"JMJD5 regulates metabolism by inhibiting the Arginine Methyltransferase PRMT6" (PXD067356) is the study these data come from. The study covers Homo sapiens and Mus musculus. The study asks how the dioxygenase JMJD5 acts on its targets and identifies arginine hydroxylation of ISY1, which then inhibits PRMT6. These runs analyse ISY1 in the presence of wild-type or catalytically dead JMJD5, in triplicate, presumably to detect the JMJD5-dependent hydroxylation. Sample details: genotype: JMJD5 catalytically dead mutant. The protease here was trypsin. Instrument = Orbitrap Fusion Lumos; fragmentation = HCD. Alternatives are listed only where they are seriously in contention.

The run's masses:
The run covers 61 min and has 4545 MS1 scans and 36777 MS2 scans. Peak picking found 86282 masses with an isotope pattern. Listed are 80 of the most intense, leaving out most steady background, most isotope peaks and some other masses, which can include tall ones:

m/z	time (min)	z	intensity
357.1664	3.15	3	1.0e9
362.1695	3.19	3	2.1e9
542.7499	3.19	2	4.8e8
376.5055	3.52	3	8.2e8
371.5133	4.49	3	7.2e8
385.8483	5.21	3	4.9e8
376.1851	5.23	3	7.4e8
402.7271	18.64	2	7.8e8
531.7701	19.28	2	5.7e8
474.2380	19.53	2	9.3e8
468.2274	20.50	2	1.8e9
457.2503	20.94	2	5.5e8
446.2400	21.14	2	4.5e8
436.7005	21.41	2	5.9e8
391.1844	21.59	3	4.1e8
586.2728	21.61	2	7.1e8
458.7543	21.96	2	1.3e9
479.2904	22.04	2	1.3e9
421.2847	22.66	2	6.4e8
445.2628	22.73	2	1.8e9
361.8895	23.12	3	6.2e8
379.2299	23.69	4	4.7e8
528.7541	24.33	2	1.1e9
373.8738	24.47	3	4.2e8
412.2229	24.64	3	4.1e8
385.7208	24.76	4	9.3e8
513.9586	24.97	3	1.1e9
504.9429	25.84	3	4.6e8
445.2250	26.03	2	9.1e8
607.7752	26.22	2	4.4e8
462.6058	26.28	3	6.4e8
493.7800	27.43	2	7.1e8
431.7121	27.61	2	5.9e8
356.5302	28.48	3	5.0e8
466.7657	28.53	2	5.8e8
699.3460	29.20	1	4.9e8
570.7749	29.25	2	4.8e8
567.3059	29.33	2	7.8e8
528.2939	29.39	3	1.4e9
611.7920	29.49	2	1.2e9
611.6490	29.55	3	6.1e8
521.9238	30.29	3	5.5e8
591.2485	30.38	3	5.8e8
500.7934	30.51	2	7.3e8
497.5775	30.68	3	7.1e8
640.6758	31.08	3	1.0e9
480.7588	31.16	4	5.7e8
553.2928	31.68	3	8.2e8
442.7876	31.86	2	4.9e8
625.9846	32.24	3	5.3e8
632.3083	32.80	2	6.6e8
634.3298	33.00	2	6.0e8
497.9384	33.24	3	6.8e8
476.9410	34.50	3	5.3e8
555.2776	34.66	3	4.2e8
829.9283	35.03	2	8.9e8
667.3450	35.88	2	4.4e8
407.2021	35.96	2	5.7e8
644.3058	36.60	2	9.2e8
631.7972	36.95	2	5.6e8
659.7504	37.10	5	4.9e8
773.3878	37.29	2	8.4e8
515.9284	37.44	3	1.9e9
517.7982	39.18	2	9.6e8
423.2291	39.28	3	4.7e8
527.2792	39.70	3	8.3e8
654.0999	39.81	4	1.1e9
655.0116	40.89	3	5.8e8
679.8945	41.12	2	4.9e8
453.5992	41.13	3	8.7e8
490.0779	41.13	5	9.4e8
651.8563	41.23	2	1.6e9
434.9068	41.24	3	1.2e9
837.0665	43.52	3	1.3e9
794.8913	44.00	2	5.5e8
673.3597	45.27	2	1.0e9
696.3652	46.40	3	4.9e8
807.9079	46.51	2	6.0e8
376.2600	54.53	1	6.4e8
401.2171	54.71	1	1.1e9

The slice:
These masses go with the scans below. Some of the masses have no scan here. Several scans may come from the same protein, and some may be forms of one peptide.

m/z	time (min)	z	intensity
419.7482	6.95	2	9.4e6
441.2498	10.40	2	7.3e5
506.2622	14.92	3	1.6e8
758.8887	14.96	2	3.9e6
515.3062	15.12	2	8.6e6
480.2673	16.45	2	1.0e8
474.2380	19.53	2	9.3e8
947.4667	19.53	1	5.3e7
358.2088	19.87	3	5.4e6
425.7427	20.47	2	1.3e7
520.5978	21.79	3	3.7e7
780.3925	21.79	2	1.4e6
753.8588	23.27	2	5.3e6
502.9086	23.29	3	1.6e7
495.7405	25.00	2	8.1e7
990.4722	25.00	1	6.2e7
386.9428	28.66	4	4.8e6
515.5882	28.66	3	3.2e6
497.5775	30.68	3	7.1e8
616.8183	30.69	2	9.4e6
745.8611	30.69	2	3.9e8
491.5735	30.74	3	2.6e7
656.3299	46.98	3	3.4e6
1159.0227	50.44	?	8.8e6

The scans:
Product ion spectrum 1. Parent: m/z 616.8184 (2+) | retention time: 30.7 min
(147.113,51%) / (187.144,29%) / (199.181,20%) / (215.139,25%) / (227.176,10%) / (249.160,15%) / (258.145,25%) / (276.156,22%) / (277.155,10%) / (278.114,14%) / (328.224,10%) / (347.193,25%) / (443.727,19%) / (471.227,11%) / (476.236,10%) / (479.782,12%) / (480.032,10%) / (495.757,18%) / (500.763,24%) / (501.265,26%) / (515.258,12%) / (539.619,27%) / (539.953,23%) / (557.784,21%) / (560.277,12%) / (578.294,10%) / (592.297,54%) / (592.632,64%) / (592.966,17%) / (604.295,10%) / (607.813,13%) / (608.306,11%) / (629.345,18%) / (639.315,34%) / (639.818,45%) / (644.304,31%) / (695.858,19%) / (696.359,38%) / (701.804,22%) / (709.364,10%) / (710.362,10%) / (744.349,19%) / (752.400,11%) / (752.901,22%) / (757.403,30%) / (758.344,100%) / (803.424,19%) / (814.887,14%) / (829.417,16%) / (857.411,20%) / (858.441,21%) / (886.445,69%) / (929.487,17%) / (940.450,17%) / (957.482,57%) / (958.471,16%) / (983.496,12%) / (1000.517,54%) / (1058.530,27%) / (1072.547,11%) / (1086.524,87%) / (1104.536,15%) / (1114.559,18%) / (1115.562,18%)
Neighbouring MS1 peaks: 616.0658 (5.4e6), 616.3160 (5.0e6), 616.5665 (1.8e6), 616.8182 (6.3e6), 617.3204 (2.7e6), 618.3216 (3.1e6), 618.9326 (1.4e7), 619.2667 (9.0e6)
Fragment assignments: 147.113: y1, 215.139: a2, 258.145: y2-H2O, 276.156: y2, 347.193: y3, 443.727: b7++, 476.236: y4, 495.757: y8++, 560.277: y9++, 604.295: y5, 607.813: precursor-H2O++, 608.306: precursor-NH3++, 629.345: b5, 757.403: b6, 886.445: b7, 929.487: a8, 940.450: b8-NH3, 957.482: b8, 1058.530: a9, 1086.524: b9
Proposed sequence: IERMVQEAEK (99%)

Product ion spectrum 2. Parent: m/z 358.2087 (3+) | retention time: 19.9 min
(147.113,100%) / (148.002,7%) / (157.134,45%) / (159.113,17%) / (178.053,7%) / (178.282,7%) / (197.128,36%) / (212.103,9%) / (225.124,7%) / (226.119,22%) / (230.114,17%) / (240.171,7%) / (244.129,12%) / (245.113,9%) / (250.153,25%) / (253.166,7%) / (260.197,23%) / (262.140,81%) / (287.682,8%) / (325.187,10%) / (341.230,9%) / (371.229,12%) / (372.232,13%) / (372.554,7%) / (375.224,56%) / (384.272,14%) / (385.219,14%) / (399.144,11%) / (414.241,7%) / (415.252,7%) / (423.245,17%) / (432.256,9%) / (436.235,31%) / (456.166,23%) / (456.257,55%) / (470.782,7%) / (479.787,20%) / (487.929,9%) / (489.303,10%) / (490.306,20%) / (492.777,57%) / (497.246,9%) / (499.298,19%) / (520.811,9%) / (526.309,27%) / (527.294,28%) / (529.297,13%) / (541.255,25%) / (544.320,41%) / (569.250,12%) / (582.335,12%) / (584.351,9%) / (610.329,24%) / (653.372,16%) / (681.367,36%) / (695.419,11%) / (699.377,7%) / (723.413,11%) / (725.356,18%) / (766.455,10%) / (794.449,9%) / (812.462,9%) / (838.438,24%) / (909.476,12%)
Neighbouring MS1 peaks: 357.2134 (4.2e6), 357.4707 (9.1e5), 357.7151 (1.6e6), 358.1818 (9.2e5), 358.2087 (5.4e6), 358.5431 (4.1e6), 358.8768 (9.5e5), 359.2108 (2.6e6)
Fragment assignments: 147.113: y1, 244.129: y2-H2O, 245.113: y2-NH3, 262.140: y2, 287.682: y5++, 375.224: y3, 385.219: int. LRD, 414.241: y7-H2O++, 423.245: y7++, 456.257: int. LRDA, 470.782: y8-H2O++, 479.787: y8++, 681.367: b6-NH3, 794.449: b7-NH3, 909.476: b8-NH3
Proposed sequence: (carb)-ALRDAKLDK (55%); or ALRDAK(carb)LDK (35%)

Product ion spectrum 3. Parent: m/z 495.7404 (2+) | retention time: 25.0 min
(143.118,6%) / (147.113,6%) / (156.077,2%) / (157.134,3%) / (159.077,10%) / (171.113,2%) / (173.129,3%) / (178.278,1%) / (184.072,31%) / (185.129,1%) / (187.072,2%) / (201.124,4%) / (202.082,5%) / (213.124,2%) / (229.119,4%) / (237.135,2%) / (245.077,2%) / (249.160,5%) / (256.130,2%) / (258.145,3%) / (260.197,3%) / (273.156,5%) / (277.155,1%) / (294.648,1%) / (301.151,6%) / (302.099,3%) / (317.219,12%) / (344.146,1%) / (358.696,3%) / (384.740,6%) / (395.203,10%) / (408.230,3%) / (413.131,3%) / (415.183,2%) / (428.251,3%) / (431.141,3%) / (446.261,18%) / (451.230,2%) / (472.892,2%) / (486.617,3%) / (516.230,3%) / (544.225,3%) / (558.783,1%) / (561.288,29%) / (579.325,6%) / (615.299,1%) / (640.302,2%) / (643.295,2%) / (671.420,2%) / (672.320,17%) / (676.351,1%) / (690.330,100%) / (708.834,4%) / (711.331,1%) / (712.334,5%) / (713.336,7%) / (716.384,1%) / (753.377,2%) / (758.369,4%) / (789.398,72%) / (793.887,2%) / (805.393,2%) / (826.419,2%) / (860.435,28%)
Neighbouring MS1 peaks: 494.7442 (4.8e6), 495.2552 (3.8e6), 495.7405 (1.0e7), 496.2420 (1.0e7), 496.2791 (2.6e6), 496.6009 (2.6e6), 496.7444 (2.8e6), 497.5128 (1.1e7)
Fragment assignments: 143.118: int. AV-CO, 147.113: y1, 159.077: int. EG-CO, 171.113: int. AV, 184.072: b2-H2O, 187.072: int. EG, 201.124: int. VE-CO, 202.082: b2, 229.119: int. VE, 245.077: int. ED, 260.197: y2, 273.156: a3, 301.151: b3, 302.099: int. DEG, 317.219: y3, 344.146: int. VED, 395.203: y7++, 415.183: int. AVED, 428.251: y4-H2O, 431.141: int. EDEG, 446.261: y4, 561.288: y5, 672.320: y6-H2O, 690.330: y6, 789.398: y7, 860.435: y8
Proposed sequence: (carb)-SAVEDEGLK (85%)

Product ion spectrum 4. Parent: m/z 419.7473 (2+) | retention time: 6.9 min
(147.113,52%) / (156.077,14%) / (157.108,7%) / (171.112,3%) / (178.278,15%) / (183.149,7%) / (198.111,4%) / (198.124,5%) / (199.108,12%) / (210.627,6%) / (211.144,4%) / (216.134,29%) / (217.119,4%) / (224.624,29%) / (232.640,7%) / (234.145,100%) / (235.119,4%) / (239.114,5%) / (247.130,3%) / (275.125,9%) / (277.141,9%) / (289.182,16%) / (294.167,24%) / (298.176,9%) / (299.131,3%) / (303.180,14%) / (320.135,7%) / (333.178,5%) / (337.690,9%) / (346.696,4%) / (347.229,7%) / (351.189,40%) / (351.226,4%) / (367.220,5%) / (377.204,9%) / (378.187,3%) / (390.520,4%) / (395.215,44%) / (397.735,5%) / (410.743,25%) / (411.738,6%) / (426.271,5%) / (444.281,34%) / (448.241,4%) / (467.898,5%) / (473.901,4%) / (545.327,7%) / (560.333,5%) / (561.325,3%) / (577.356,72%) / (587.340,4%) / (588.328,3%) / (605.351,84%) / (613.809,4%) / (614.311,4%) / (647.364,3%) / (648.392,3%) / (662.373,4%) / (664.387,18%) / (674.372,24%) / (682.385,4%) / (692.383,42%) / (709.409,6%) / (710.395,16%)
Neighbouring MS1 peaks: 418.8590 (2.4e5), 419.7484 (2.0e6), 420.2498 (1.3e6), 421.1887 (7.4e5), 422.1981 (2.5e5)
Fragment assignments: 147.113: y1, 171.112: int. TP-CO, 183.149: int. PL-CO, 199.108: int. TP, 211.144: int. PL, 216.134: y2-H2O, 217.119: y2-NH3, 234.145: y2, 239.114: int. HT, 277.141: b2-NH3, 294.167: b2, 298.176: int. PLS, 303.180: b5++, 337.690: b6-H2O++, 346.696: b6++, 347.229: y3, 367.220: a3, 377.204: b3-H2O, 378.187: b3-NH3, 395.215: b3, 410.743: precursor-H2O++, 426.271: y4-H2O, 444.281: y4, 545.327: y5, 577.356: a5, 587.340: b5-H2O, 588.328: b5-NH3, 605.351: b5, 664.387: a6, 674.372: b6-H2O, 682.385: y6, 692.383: b6
Proposed sequence: RHTPLSK (99%)

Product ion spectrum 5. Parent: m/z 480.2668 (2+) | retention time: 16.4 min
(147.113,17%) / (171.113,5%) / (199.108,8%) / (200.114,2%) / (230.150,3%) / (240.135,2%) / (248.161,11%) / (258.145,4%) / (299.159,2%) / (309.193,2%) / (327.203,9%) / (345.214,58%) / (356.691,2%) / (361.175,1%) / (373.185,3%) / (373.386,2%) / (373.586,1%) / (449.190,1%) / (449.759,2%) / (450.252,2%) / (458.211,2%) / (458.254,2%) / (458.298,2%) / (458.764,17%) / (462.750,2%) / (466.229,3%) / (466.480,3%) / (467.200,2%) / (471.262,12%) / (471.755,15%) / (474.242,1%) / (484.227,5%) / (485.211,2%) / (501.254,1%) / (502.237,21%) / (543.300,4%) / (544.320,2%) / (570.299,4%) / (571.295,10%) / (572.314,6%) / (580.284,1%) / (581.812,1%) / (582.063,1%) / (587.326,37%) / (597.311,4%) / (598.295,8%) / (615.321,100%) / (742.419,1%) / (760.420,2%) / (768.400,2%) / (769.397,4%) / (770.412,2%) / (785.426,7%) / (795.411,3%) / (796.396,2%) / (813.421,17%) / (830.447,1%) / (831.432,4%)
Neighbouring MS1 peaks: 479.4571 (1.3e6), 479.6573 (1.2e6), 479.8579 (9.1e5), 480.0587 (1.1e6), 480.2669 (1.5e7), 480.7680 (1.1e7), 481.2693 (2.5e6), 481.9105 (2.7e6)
Fragment assignments: 147.113: y1, 171.113: int. PT-CO, 199.108: int. PT, 200.114: b1, 230.150: y2-H2O, 248.161: y2, 299.159: b5-H2O++, 327.203: y3-H2O, 345.214: y3, 356.691: b6++, 458.298: y4, 471.262: precursor-H2O++, 471.755: precursor-NH3++, 474.242: a4, 484.227: b4-H2O, 485.211: b4-NH3, 502.237: b4, 587.326: a5, 597.311: b5-H2O, 598.295: b5-NH3, 615.321: b5, 760.420: y7, 785.426: a7, 795.411: b7-H2O, 796.396: b7-NH3, 813.421: b7
Proposed sequence: (carb)-RNSTIPTK (90%)

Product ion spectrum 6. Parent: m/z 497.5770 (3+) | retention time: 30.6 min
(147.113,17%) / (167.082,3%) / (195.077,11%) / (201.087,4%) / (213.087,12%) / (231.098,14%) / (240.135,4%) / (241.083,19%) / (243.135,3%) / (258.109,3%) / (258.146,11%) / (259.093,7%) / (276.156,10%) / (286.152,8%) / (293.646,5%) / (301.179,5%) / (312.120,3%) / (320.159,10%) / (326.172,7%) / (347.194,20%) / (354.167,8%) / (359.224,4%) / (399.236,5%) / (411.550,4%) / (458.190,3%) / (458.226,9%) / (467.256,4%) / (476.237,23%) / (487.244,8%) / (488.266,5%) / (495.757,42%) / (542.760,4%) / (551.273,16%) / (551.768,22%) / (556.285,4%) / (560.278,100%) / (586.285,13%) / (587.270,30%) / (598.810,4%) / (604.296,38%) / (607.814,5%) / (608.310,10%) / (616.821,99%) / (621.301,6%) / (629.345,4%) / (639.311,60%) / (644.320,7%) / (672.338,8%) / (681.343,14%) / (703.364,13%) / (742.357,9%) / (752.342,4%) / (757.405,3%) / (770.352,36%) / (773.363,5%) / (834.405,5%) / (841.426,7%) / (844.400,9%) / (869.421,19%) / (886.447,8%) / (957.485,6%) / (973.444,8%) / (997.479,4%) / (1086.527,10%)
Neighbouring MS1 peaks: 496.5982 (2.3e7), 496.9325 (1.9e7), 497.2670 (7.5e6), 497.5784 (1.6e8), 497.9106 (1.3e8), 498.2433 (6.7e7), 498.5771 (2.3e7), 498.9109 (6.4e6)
Compared with scan 1, this peptide measures about 258.09 Da heavier. The two peak together, so the shorter may have broken off the longer in the ion source. Recurring here: that scan's y1, y2, y3, y4, y5, y8++ and y9++.
Fragment assignments: 147.113: y1, 201.087: int. EA, 231.098: a2, 241.083: b2-H2O, 243.135: int. EI, 258.109: int. QE, 258.146: y2-H2O, 259.093: b2, 276.156: y2, 286.152: int. ER, 293.646: y5-H2O++, 320.159: b5-H2O++, 347.194: y3, 354.167: b3-H2O, 399.236: int. IER, 411.550: y10+++, 458.190: int. QEAE, 458.226: y4-H2O, 476.237: y4, 487.244: y8-NH3++, 495.757: y8++, 551.273: y9-H2O++, 551.768: y9-NH3++, 560.278: y9++, 586.285: y5-H2O, 587.270: y5-NH3, 604.296: y5, 607.814: y10-H2O++, 608.310: y10-NH3++, 616.821: y10++, 639.311: b5-H2O, 672.338: y11-H2O++, 681.343: y11++, 703.364: y6, 770.352: b6-H2O, 834.405: y7, 869.421: b7-H2O, 997.479: b8-H2O
Proposed sequence: EEIERMVQEAEK (99%)

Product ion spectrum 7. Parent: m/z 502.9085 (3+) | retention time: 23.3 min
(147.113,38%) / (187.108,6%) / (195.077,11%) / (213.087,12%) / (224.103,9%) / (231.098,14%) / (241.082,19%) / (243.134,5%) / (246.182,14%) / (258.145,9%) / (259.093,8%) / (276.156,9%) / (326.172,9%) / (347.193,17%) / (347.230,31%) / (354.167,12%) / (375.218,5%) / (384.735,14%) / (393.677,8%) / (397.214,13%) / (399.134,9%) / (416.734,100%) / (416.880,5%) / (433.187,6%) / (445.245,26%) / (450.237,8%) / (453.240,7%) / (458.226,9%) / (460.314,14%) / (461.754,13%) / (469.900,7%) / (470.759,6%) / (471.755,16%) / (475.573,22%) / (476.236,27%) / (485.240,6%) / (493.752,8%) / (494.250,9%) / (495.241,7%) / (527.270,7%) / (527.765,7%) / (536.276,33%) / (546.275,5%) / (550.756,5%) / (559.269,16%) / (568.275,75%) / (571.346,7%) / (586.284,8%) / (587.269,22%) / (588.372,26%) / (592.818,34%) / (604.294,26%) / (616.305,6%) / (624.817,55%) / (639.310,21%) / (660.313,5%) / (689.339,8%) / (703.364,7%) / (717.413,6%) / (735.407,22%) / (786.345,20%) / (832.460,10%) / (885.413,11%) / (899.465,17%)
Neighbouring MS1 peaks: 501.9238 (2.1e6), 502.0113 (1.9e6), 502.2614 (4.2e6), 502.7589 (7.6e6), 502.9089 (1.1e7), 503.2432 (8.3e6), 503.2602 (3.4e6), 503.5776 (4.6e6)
Compared with scan 6, this peptide measures about 15.99 Da heavier. The peaks in common include that scan's b2, y1, y2, y3, y4, y5 and y6. Moved by the same mass, divided by the ion's charge: scan 6's y9++ to 568.275, y10++ to 624.817, y10+++ to 416.880, y11++ to 689.339.
Fragment assignments: 147.113: y1, 231.098: a2, 241.082: b2-H2O, 243.134: int. EI, 258.145: y2-H2O, 259.093: b2, 276.156: y2, 347.193: y3, 354.167: b3-H2O, 393.677: b6-H2O++, 416.880: y10+++, 433.187: int. ERM(ox), 458.226: y4-H2O, 476.236: y4, 495.241: y8-NH3++, 536.276: y9-CH4SO++, 546.275: int. IERM(ox), 559.269: y9-H2O++, 568.275: y9++, 586.284: y5-H2O, 587.269: y5-NH3, 592.818: y10-CH4SO++, 604.294: y5, 616.305: y10-NH3++, 624.817: y10++, 639.310: b5-H2O, 689.339: y11++, 703.364: y6, 786.345: b6-H2O, 885.413: b7-H2O
Proposed sequence: EEIERM(ox)VQEAEK (99%)
Probably co-isolated: DGPM(ox)QITVK (2+, m/z 502.76): 246.182: y2, 347.230: y3, 460.314: y4, 588.372: y5, 735.407: y6, 832.460: y7

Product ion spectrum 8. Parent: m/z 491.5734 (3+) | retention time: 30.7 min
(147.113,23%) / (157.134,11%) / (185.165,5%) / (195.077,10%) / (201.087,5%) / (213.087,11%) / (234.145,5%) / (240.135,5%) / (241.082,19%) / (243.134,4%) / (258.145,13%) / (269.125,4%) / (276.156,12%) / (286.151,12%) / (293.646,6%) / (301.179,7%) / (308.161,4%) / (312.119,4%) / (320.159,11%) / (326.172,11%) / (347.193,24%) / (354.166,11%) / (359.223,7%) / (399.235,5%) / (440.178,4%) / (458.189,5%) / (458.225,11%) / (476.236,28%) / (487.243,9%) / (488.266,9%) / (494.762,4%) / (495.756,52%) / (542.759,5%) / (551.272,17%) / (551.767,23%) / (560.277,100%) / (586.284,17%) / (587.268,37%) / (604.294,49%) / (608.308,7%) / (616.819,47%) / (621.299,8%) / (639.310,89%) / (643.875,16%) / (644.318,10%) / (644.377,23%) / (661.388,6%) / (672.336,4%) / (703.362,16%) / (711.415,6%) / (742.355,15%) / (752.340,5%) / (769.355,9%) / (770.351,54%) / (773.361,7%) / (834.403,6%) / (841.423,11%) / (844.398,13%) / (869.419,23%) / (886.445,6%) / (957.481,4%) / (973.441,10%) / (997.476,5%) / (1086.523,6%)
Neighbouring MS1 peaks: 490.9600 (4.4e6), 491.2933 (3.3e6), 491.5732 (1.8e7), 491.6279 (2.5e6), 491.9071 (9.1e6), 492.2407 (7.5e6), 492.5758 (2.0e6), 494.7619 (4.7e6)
Compared with scan 6, the neutral mass is about 18.01 Da lighter. Shared peaks include scan 6's y3, y4, y5, y6, y7, y8++, y9++ and y10++. Moved by the same mass, divided by the ion's charge: scan 6's b2 to 241.082, y11++ to 672.336.
Fragment assignments: 147.113: y1, 201.087: int. EA, 213.087: a2, 241.082: b2, 243.134: int. IE, 258.145: y2-H2O, 276.156: y2, 286.151: int. ER, 293.646: y5-H2O++, 320.159: b5++, 326.172: a3, 347.193: y3, 354.166: b3, 399.235: int. IER, 458.189: int. QEAE, 458.225: y4-H2O, 476.236: y4, 487.243: y8-NH3++, 495.756: y8++, 551.272: y9-H2O++, 551.767: y9-NH3++, 560.277: y9++, 586.284: y5-H2O, 587.268: y5-NH3, 604.294: y5, 608.308: y10-NH3++, 616.819: y10++, 621.299: b5-H2O, 639.310: b5, 672.336: y11++, 703.362: y6, 742.355: a6, 752.340: b6-H2O, 770.351: b6, 834.403: y7, 841.423: a7, 869.419: b7, 997.476: b8
Proposed sequence: EE(-h2o)IERMVQEAEK (60%); or E(-h2o)EIERMVQEAEK (30%)

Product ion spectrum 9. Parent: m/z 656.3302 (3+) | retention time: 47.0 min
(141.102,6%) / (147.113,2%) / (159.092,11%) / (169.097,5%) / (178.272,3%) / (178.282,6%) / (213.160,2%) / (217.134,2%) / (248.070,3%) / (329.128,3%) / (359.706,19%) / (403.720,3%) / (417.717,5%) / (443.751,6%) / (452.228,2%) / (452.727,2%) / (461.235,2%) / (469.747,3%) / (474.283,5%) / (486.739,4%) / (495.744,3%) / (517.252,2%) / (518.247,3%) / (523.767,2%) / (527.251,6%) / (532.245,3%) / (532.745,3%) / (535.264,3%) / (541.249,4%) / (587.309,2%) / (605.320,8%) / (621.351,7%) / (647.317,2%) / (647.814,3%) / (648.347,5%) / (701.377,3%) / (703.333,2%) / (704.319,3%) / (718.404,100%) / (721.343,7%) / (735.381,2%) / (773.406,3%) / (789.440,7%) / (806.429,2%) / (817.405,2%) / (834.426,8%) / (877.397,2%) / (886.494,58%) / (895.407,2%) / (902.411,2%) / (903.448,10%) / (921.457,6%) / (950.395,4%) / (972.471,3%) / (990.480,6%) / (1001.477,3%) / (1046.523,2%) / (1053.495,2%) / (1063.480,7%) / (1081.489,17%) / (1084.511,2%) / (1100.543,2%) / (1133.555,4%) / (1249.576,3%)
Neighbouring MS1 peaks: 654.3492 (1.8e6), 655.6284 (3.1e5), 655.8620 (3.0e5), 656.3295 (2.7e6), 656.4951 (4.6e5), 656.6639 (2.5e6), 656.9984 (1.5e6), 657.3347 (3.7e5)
Fragment assignments: 141.102: int. PA-CO, 159.092: immonium W, 169.097: int. PA, 213.160: int. VL, 248.070: int. SC(cam), 329.128: int. C(cam)PA, 359.706: y5++, 417.717: b7++, 443.751: y7++, 452.228: b8-H2O++, 452.727: b8-H2O++ isotope, 461.235: b8++, 474.283: y3, 523.767: y8++, 532.245: b9-H2O++, 532.745: b9-H2O++ isotope, 535.264: int. PNHSV, 541.249: b9++, 587.309: int. PFWR, 621.351: y4, 648.347: int. PNHSVL, 701.377: y5-NH3, 703.333: b6-H2O, 704.319: b6-NH3, 718.404: y5, 721.343: b6, 789.440: y6, 806.429: a7, 817.405: b7-NH3, 834.426: b7, 886.494: y7, 903.448: b8-H2O, 921.457: b8, 1046.523: y8, 1053.495: a9, 1063.480: b9-H2O, 1081.489: b9, 1133.555: y9, 1249.576: b11
Proposed sequence: WPNHSVLSC(cam)PAPFWRI (99%)

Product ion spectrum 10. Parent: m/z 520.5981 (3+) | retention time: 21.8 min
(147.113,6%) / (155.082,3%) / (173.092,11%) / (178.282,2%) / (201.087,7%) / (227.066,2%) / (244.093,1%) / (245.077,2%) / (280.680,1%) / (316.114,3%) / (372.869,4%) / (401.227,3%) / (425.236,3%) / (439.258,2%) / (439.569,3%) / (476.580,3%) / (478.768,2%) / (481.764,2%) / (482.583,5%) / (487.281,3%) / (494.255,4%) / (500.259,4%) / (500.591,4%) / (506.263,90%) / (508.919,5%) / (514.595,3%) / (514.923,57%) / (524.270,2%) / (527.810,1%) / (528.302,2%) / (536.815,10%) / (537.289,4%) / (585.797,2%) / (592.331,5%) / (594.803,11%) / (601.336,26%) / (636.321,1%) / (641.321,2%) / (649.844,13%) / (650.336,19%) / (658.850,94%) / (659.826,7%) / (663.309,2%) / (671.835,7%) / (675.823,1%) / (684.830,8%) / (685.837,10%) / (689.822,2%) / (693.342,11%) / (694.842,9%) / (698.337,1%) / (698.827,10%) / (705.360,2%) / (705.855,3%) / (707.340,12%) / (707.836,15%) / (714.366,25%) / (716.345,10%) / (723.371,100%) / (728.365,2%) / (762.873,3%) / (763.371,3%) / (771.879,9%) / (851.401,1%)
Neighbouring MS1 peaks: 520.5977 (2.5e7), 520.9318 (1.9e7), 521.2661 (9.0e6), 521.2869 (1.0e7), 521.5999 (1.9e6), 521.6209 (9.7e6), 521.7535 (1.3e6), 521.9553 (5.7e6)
Fragment assignments: 147.113: y1, 227.066: int. ED-H2O, 244.093: b2, 245.077: int. ED, 280.680: y5++, 401.227: y10+++, 439.569: y11+++, 478.768: y8-NH3++, 482.583: y12+++, 487.281: y8++, 514.595: precursor-H2O+++, 514.923: precursor-NH3+++, 527.810: y9-H2O++, 528.302: y9-NH3++, 536.815: y9++, 592.331: y10-H2O++, 601.336: y10++, 649.844: y11-H2O++, 650.336: y11-NH3++, 658.850: y11++, 663.309: b11-NH3++, 698.337: b12-H2O++, 698.827: b12-NH3++, 707.340: b12++, 707.836: b12++ isotope, 714.366: y12-H2O++, 723.371: y12++
Proposed sequence: (carb)-AEDEVQRERVSAK (85%)

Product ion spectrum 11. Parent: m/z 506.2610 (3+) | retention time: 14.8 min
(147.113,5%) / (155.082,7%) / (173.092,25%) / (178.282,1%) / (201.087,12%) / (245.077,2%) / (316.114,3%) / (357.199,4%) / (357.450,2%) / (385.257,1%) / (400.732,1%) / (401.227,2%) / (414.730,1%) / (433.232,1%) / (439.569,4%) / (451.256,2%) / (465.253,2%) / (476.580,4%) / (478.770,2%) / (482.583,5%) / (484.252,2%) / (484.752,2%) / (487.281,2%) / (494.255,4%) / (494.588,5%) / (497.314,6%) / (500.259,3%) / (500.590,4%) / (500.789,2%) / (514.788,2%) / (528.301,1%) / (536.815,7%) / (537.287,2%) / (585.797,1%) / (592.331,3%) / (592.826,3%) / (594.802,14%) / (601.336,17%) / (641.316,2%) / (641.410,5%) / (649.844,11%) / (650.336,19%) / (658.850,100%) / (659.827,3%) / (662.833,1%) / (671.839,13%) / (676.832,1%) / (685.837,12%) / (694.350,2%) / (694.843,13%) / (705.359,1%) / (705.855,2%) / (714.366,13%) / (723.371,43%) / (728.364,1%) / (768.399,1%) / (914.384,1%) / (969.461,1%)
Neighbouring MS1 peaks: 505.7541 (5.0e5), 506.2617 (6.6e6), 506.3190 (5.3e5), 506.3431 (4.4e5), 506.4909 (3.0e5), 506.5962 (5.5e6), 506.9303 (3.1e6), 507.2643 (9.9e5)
Compared with scan 10, this peptide measures about 43.01 Da lighter. Shared peaks include that scan's y8++, y9++, y10++, y10+++, y11++, y11+++, y12++ and y12+++. Shifted by that mass, divided by the ion's charge: that scan's b2 to 201.087, b12++ to 685.837.
Fragment assignments: 147.113: y1, 173.092: a2, 201.087: b2, 245.077: int. ED, 316.114: b3, 401.227: y10+++, 439.569: y11+++, 478.770: y8-NH3++, 482.583: y12+++, 487.281: y8++, 500.259: precursor-H2O+++, 500.590: precursor-NH3+++, 528.301: y9-NH3++, 536.815: y9++, 592.331: y10-H2O++, 592.826: y10-NH3++, 601.336: y10++, 641.316: b11-H2O++, 649.844: y11-H2O++, 650.336: y11-NH3++, 658.850: y11++, 676.832: b12-H2O++, 685.837: b12++, 714.366: y12-H2O++, 723.371: y12++
Proposed sequence: AEDEVQRERVSAK (99%)

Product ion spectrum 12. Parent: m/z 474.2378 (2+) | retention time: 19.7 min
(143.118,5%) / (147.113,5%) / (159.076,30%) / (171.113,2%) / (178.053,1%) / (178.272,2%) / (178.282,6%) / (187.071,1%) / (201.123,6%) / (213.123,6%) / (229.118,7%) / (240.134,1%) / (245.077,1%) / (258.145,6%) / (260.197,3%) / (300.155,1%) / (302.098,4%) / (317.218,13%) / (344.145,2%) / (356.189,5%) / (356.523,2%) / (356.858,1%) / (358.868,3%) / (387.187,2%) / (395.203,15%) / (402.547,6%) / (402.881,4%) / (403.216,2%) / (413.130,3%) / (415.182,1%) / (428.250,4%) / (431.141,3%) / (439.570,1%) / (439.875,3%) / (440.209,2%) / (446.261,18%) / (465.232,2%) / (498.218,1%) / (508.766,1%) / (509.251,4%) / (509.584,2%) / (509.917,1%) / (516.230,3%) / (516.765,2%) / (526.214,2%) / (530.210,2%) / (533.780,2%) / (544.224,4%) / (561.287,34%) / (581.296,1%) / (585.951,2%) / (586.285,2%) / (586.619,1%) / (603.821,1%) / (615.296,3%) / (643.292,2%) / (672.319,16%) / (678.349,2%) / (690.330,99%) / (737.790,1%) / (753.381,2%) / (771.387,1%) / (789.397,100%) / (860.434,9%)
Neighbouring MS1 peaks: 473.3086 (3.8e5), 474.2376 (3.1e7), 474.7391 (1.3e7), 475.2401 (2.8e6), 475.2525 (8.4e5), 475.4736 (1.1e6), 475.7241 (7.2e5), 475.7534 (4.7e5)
Against scan 3, this peptide measures about 43.01 Da lighter. Shared peaks include scan 3's y2, y3, y4, y5, y6, y7, y7++ and y8. Shifted by that mass: scan 3's b2 to 159.076, b3 to 258.145.
Fragment assignments: 143.118: int. AV-CO, 147.113: y1, 159.076: b2, 171.113: int. AV, 187.071: int. EG, 201.123: int. VE-CO, 229.118: int. VE, 240.134: b3-H2O, 245.077: int. ED, 258.145: b3, 260.197: y2, 300.155: int. AVE, 302.098: int. DEG, 317.218: y3, 344.145: int. VED, 387.187: b4, 395.203: y7++, 415.182: int. AVED, 428.250: y4-H2O, 431.141: int. EDEG, 446.261: y4, 465.232: precursor-H2O++, 561.287: y5, 672.319: y6-H2O, 690.330: y6, 771.387: y7-H2O, 789.397: y7, 860.434: y8
Proposed sequence: SAVEDEGLK (99%)

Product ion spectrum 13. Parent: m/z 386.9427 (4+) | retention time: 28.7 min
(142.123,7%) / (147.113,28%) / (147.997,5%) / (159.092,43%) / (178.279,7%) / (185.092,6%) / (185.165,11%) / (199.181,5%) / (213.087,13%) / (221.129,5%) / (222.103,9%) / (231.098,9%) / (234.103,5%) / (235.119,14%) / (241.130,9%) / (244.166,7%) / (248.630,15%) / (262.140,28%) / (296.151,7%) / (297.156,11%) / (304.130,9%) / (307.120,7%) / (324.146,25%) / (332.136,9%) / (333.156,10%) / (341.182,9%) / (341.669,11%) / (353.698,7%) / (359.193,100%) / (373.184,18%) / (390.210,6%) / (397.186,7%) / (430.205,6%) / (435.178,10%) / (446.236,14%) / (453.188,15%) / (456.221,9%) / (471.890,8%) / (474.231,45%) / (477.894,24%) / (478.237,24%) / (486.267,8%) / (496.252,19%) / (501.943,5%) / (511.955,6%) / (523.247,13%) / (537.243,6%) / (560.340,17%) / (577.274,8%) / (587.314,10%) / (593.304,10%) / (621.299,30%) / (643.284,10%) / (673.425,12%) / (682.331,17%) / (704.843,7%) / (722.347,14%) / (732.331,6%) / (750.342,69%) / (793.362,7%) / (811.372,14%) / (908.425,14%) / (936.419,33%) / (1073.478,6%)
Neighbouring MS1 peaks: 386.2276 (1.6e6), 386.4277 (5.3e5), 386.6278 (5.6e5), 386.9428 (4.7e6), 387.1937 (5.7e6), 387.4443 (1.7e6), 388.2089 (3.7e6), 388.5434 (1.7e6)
Fragment assignments: 147.113: y1, 159.092: immonium W, 185.092: int. PD-CO, 213.087: int. PD, 235.119: int. HP, 248.630: y4++, 262.140: y2, 296.151: int. WH-CO, 324.146: int. WH, 333.156: y5-NH3++, 341.182: y3-H2O, 341.669: y5++, 359.193: y3, 373.184: int. TRD, 397.186: y6-H2O++, 435.178: int. EWH-H2O, 453.188: int. EWH, 474.231: int. TRDT, 477.894: y11+++, 478.237: y4-H2O, 486.267: b4, 496.252: y4, 587.314: b5, 682.331: y5, 793.362: y6-H2O, 811.372: y6
Proposed sequence: LTRDTFEWHPDK (99%)

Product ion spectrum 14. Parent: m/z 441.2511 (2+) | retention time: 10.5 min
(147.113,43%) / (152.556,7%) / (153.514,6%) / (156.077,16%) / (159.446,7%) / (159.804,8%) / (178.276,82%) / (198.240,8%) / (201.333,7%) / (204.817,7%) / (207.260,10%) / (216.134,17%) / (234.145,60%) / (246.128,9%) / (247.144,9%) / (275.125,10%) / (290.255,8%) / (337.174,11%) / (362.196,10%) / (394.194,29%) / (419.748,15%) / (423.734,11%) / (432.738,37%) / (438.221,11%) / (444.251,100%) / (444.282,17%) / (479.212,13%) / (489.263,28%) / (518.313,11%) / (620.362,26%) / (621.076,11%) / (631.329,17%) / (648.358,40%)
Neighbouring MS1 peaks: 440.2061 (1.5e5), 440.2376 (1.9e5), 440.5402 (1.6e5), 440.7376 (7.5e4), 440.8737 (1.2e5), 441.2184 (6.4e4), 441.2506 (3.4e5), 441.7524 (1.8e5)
Against scan 4, this peptide measures about 43.01 Da heavier. The peaks in common include scan 4's y1, y2 and y4. Shifted by that mass: scan 4's b2 to 337.174, b3 to 438.221, b5 to 648.358.
Fragment assignments: 147.113: y1, 216.134: y2-H2O, 234.145: y2, 337.174: b2, 432.738: precursor-NH3++, 438.221: b3, 444.282: y4, 620.362: a5, 631.329: b5-NH3, 648.358: b5
Proposed sequence: (carb)-RHTPLSK (85%)

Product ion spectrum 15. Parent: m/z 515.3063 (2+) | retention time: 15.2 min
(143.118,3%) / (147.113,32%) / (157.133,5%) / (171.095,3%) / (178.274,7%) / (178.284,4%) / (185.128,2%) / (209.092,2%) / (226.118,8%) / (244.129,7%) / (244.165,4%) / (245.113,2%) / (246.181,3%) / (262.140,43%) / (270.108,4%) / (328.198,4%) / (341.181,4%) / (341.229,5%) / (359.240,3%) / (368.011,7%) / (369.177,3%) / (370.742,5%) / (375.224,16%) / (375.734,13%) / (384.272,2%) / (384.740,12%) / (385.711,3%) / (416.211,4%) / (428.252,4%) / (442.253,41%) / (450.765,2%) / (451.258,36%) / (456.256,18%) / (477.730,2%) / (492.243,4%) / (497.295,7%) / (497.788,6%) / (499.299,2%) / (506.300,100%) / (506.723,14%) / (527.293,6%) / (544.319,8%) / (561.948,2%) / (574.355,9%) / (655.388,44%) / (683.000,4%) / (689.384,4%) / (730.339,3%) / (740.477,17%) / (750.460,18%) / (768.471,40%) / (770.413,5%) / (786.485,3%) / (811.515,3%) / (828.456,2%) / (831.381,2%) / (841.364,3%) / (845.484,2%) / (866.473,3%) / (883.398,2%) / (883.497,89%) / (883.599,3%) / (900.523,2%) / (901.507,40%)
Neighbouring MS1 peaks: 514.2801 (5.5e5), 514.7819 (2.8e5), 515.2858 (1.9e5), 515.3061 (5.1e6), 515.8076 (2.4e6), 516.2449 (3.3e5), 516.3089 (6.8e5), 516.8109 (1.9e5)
Fragment assignments: 147.113: y1, 157.133: a2, 185.128: b2, 244.129: y2-H2O, 245.113: y2-NH3, 262.140: y2, 328.198: b6++, 341.229: b3, 375.224: y3, 375.734: b7-H2O++, 384.740: b7++, 428.252: int. DAKL, 442.253: b8++, 456.256: b4, 499.299: a5, 506.300: precursor-H2O++, 527.293: b5, 574.355: y5, 655.388: b6, 689.384: y6, 740.477: a7, 750.460: b7-H2O, 768.471: b7, 828.456: y7-NH3, 845.484: y7, 866.473: b8-NH3, 883.497: b8
Proposed sequence: ALRDAKLDK (99%)

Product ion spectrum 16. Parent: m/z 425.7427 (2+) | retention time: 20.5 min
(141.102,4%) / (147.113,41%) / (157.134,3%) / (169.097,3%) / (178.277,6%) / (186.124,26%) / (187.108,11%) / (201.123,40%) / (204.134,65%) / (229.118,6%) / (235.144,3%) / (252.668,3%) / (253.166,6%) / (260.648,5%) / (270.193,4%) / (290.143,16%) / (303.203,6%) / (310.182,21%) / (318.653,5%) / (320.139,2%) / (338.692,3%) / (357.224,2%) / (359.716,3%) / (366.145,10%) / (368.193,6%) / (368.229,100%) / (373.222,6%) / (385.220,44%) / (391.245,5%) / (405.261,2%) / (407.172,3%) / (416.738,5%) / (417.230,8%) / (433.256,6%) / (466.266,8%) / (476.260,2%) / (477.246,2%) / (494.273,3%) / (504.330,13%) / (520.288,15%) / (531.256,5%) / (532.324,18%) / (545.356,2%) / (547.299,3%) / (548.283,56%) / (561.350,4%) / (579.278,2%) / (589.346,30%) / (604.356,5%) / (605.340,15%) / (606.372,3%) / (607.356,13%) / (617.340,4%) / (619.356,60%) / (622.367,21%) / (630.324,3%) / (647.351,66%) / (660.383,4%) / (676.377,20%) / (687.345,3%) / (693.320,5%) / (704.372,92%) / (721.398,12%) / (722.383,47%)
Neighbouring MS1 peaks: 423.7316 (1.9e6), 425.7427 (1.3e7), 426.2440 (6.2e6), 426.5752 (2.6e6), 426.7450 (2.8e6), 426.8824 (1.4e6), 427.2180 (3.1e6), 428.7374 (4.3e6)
Fragment assignments: 147.113: y1, 186.124: y2-H2O, 187.108: y2-NH3, 201.123: a2, 204.134: y2, 229.118: b2, 270.193: int. LR, 303.203: y3, 357.224: a3, 359.716: y6-NH3++, 368.193: b3-NH3, 368.229: y6++, 385.220: b3, 416.738: precursor-H2O++, 417.230: precursor-NH3++, 433.256: int. LRY, 466.266: y4, 476.260: int. RYVG, 520.288: a4, 531.256: b4-NH3, 532.324: int. LRYV, 548.283: b4, 605.340: y5-NH3, 619.356: a5, 622.367: y5, 630.324: b5-NH3, 647.351: b5, 676.377: a6, 687.345: b6-NH3, 704.372: b6
Proposed sequence: DLRYVGK (99%)

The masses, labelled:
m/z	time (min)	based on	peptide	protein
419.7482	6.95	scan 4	RHTPLSK	SUMO3 (or a close relative)
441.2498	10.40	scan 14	(carb)-RHTPLSK	SUMO3 (or a close relative)
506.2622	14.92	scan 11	AEDEVQRERVSAK	HSPA1A
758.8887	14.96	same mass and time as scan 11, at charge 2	AEDEVQRERVSAK	HSPA1A
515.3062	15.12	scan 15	ALRDAKLDK	HSPA1A (or a close relative)
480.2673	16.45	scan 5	(carb)-RNSTIPTK	HSPA1A (or a close relative)
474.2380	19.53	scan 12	SAVEDEGLK	HSPA1A (or a close relative)
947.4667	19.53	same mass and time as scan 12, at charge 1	SAVEDEGLK	HSPA1A (or a close relative)
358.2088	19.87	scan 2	(carb)-ALRDAKLDK (site uncertain)	HSPA1A (or a close relative)
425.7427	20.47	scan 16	DLRYVGK	GPATCH1
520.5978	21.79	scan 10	(carb)-AEDEVQRERVSAK	HSPA1A
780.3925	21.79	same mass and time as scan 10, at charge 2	(carb)-AEDEVQRERVSAK	HSPA1A
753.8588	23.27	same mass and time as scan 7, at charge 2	EEIERM(ox)VQEAEK	HSPA1A
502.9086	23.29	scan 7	EEIERM(ox)VQEAEK	HSPA1A
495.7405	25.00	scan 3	(carb)-SAVEDEGLK	HSPA1A (or a close relative)
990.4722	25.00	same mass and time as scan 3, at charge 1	(carb)-SAVEDEGLK	HSPA1A (or a close relative)
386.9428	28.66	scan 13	LTRDTFEWHPDK	GPATCH1
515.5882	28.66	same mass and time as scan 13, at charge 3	LTRDTFEWHPDK	GPATCH1
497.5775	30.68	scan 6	EEIERMVQEAEK	HSPA1A
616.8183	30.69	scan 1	IERMVQEAEK	HSPA1A (or a close relative)
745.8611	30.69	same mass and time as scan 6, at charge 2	EEIERMVQEAEK	HSPA1A
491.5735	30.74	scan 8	EE(-h2o)IERMVQEAEK (site uncertain)	HSPA1A
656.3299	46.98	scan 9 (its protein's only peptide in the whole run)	WPNHSVLSC(cam)PAPFWRI	NFATC3 (rests on one peptide)
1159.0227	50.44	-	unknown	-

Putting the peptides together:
- Scans 1, 2, 3, 5, 6, 7, 8, 10, 11, 12 and 15: 6 peptides of Heat shock 70 kDa protein 1A (HSPA1A, P0DMV8). These scans cover residues 320-328, 416-423, 513-524, 527-539 and 551-559 of its 641 residues. 4 of the peptides could also come from a close relative.
- Scans 13 and 16: 2 peptides of G patch domain-containing protein 1 (GPATCH1, Q9BRR8). These scans cover residues 338-344 and 606-617 of its 931 residues.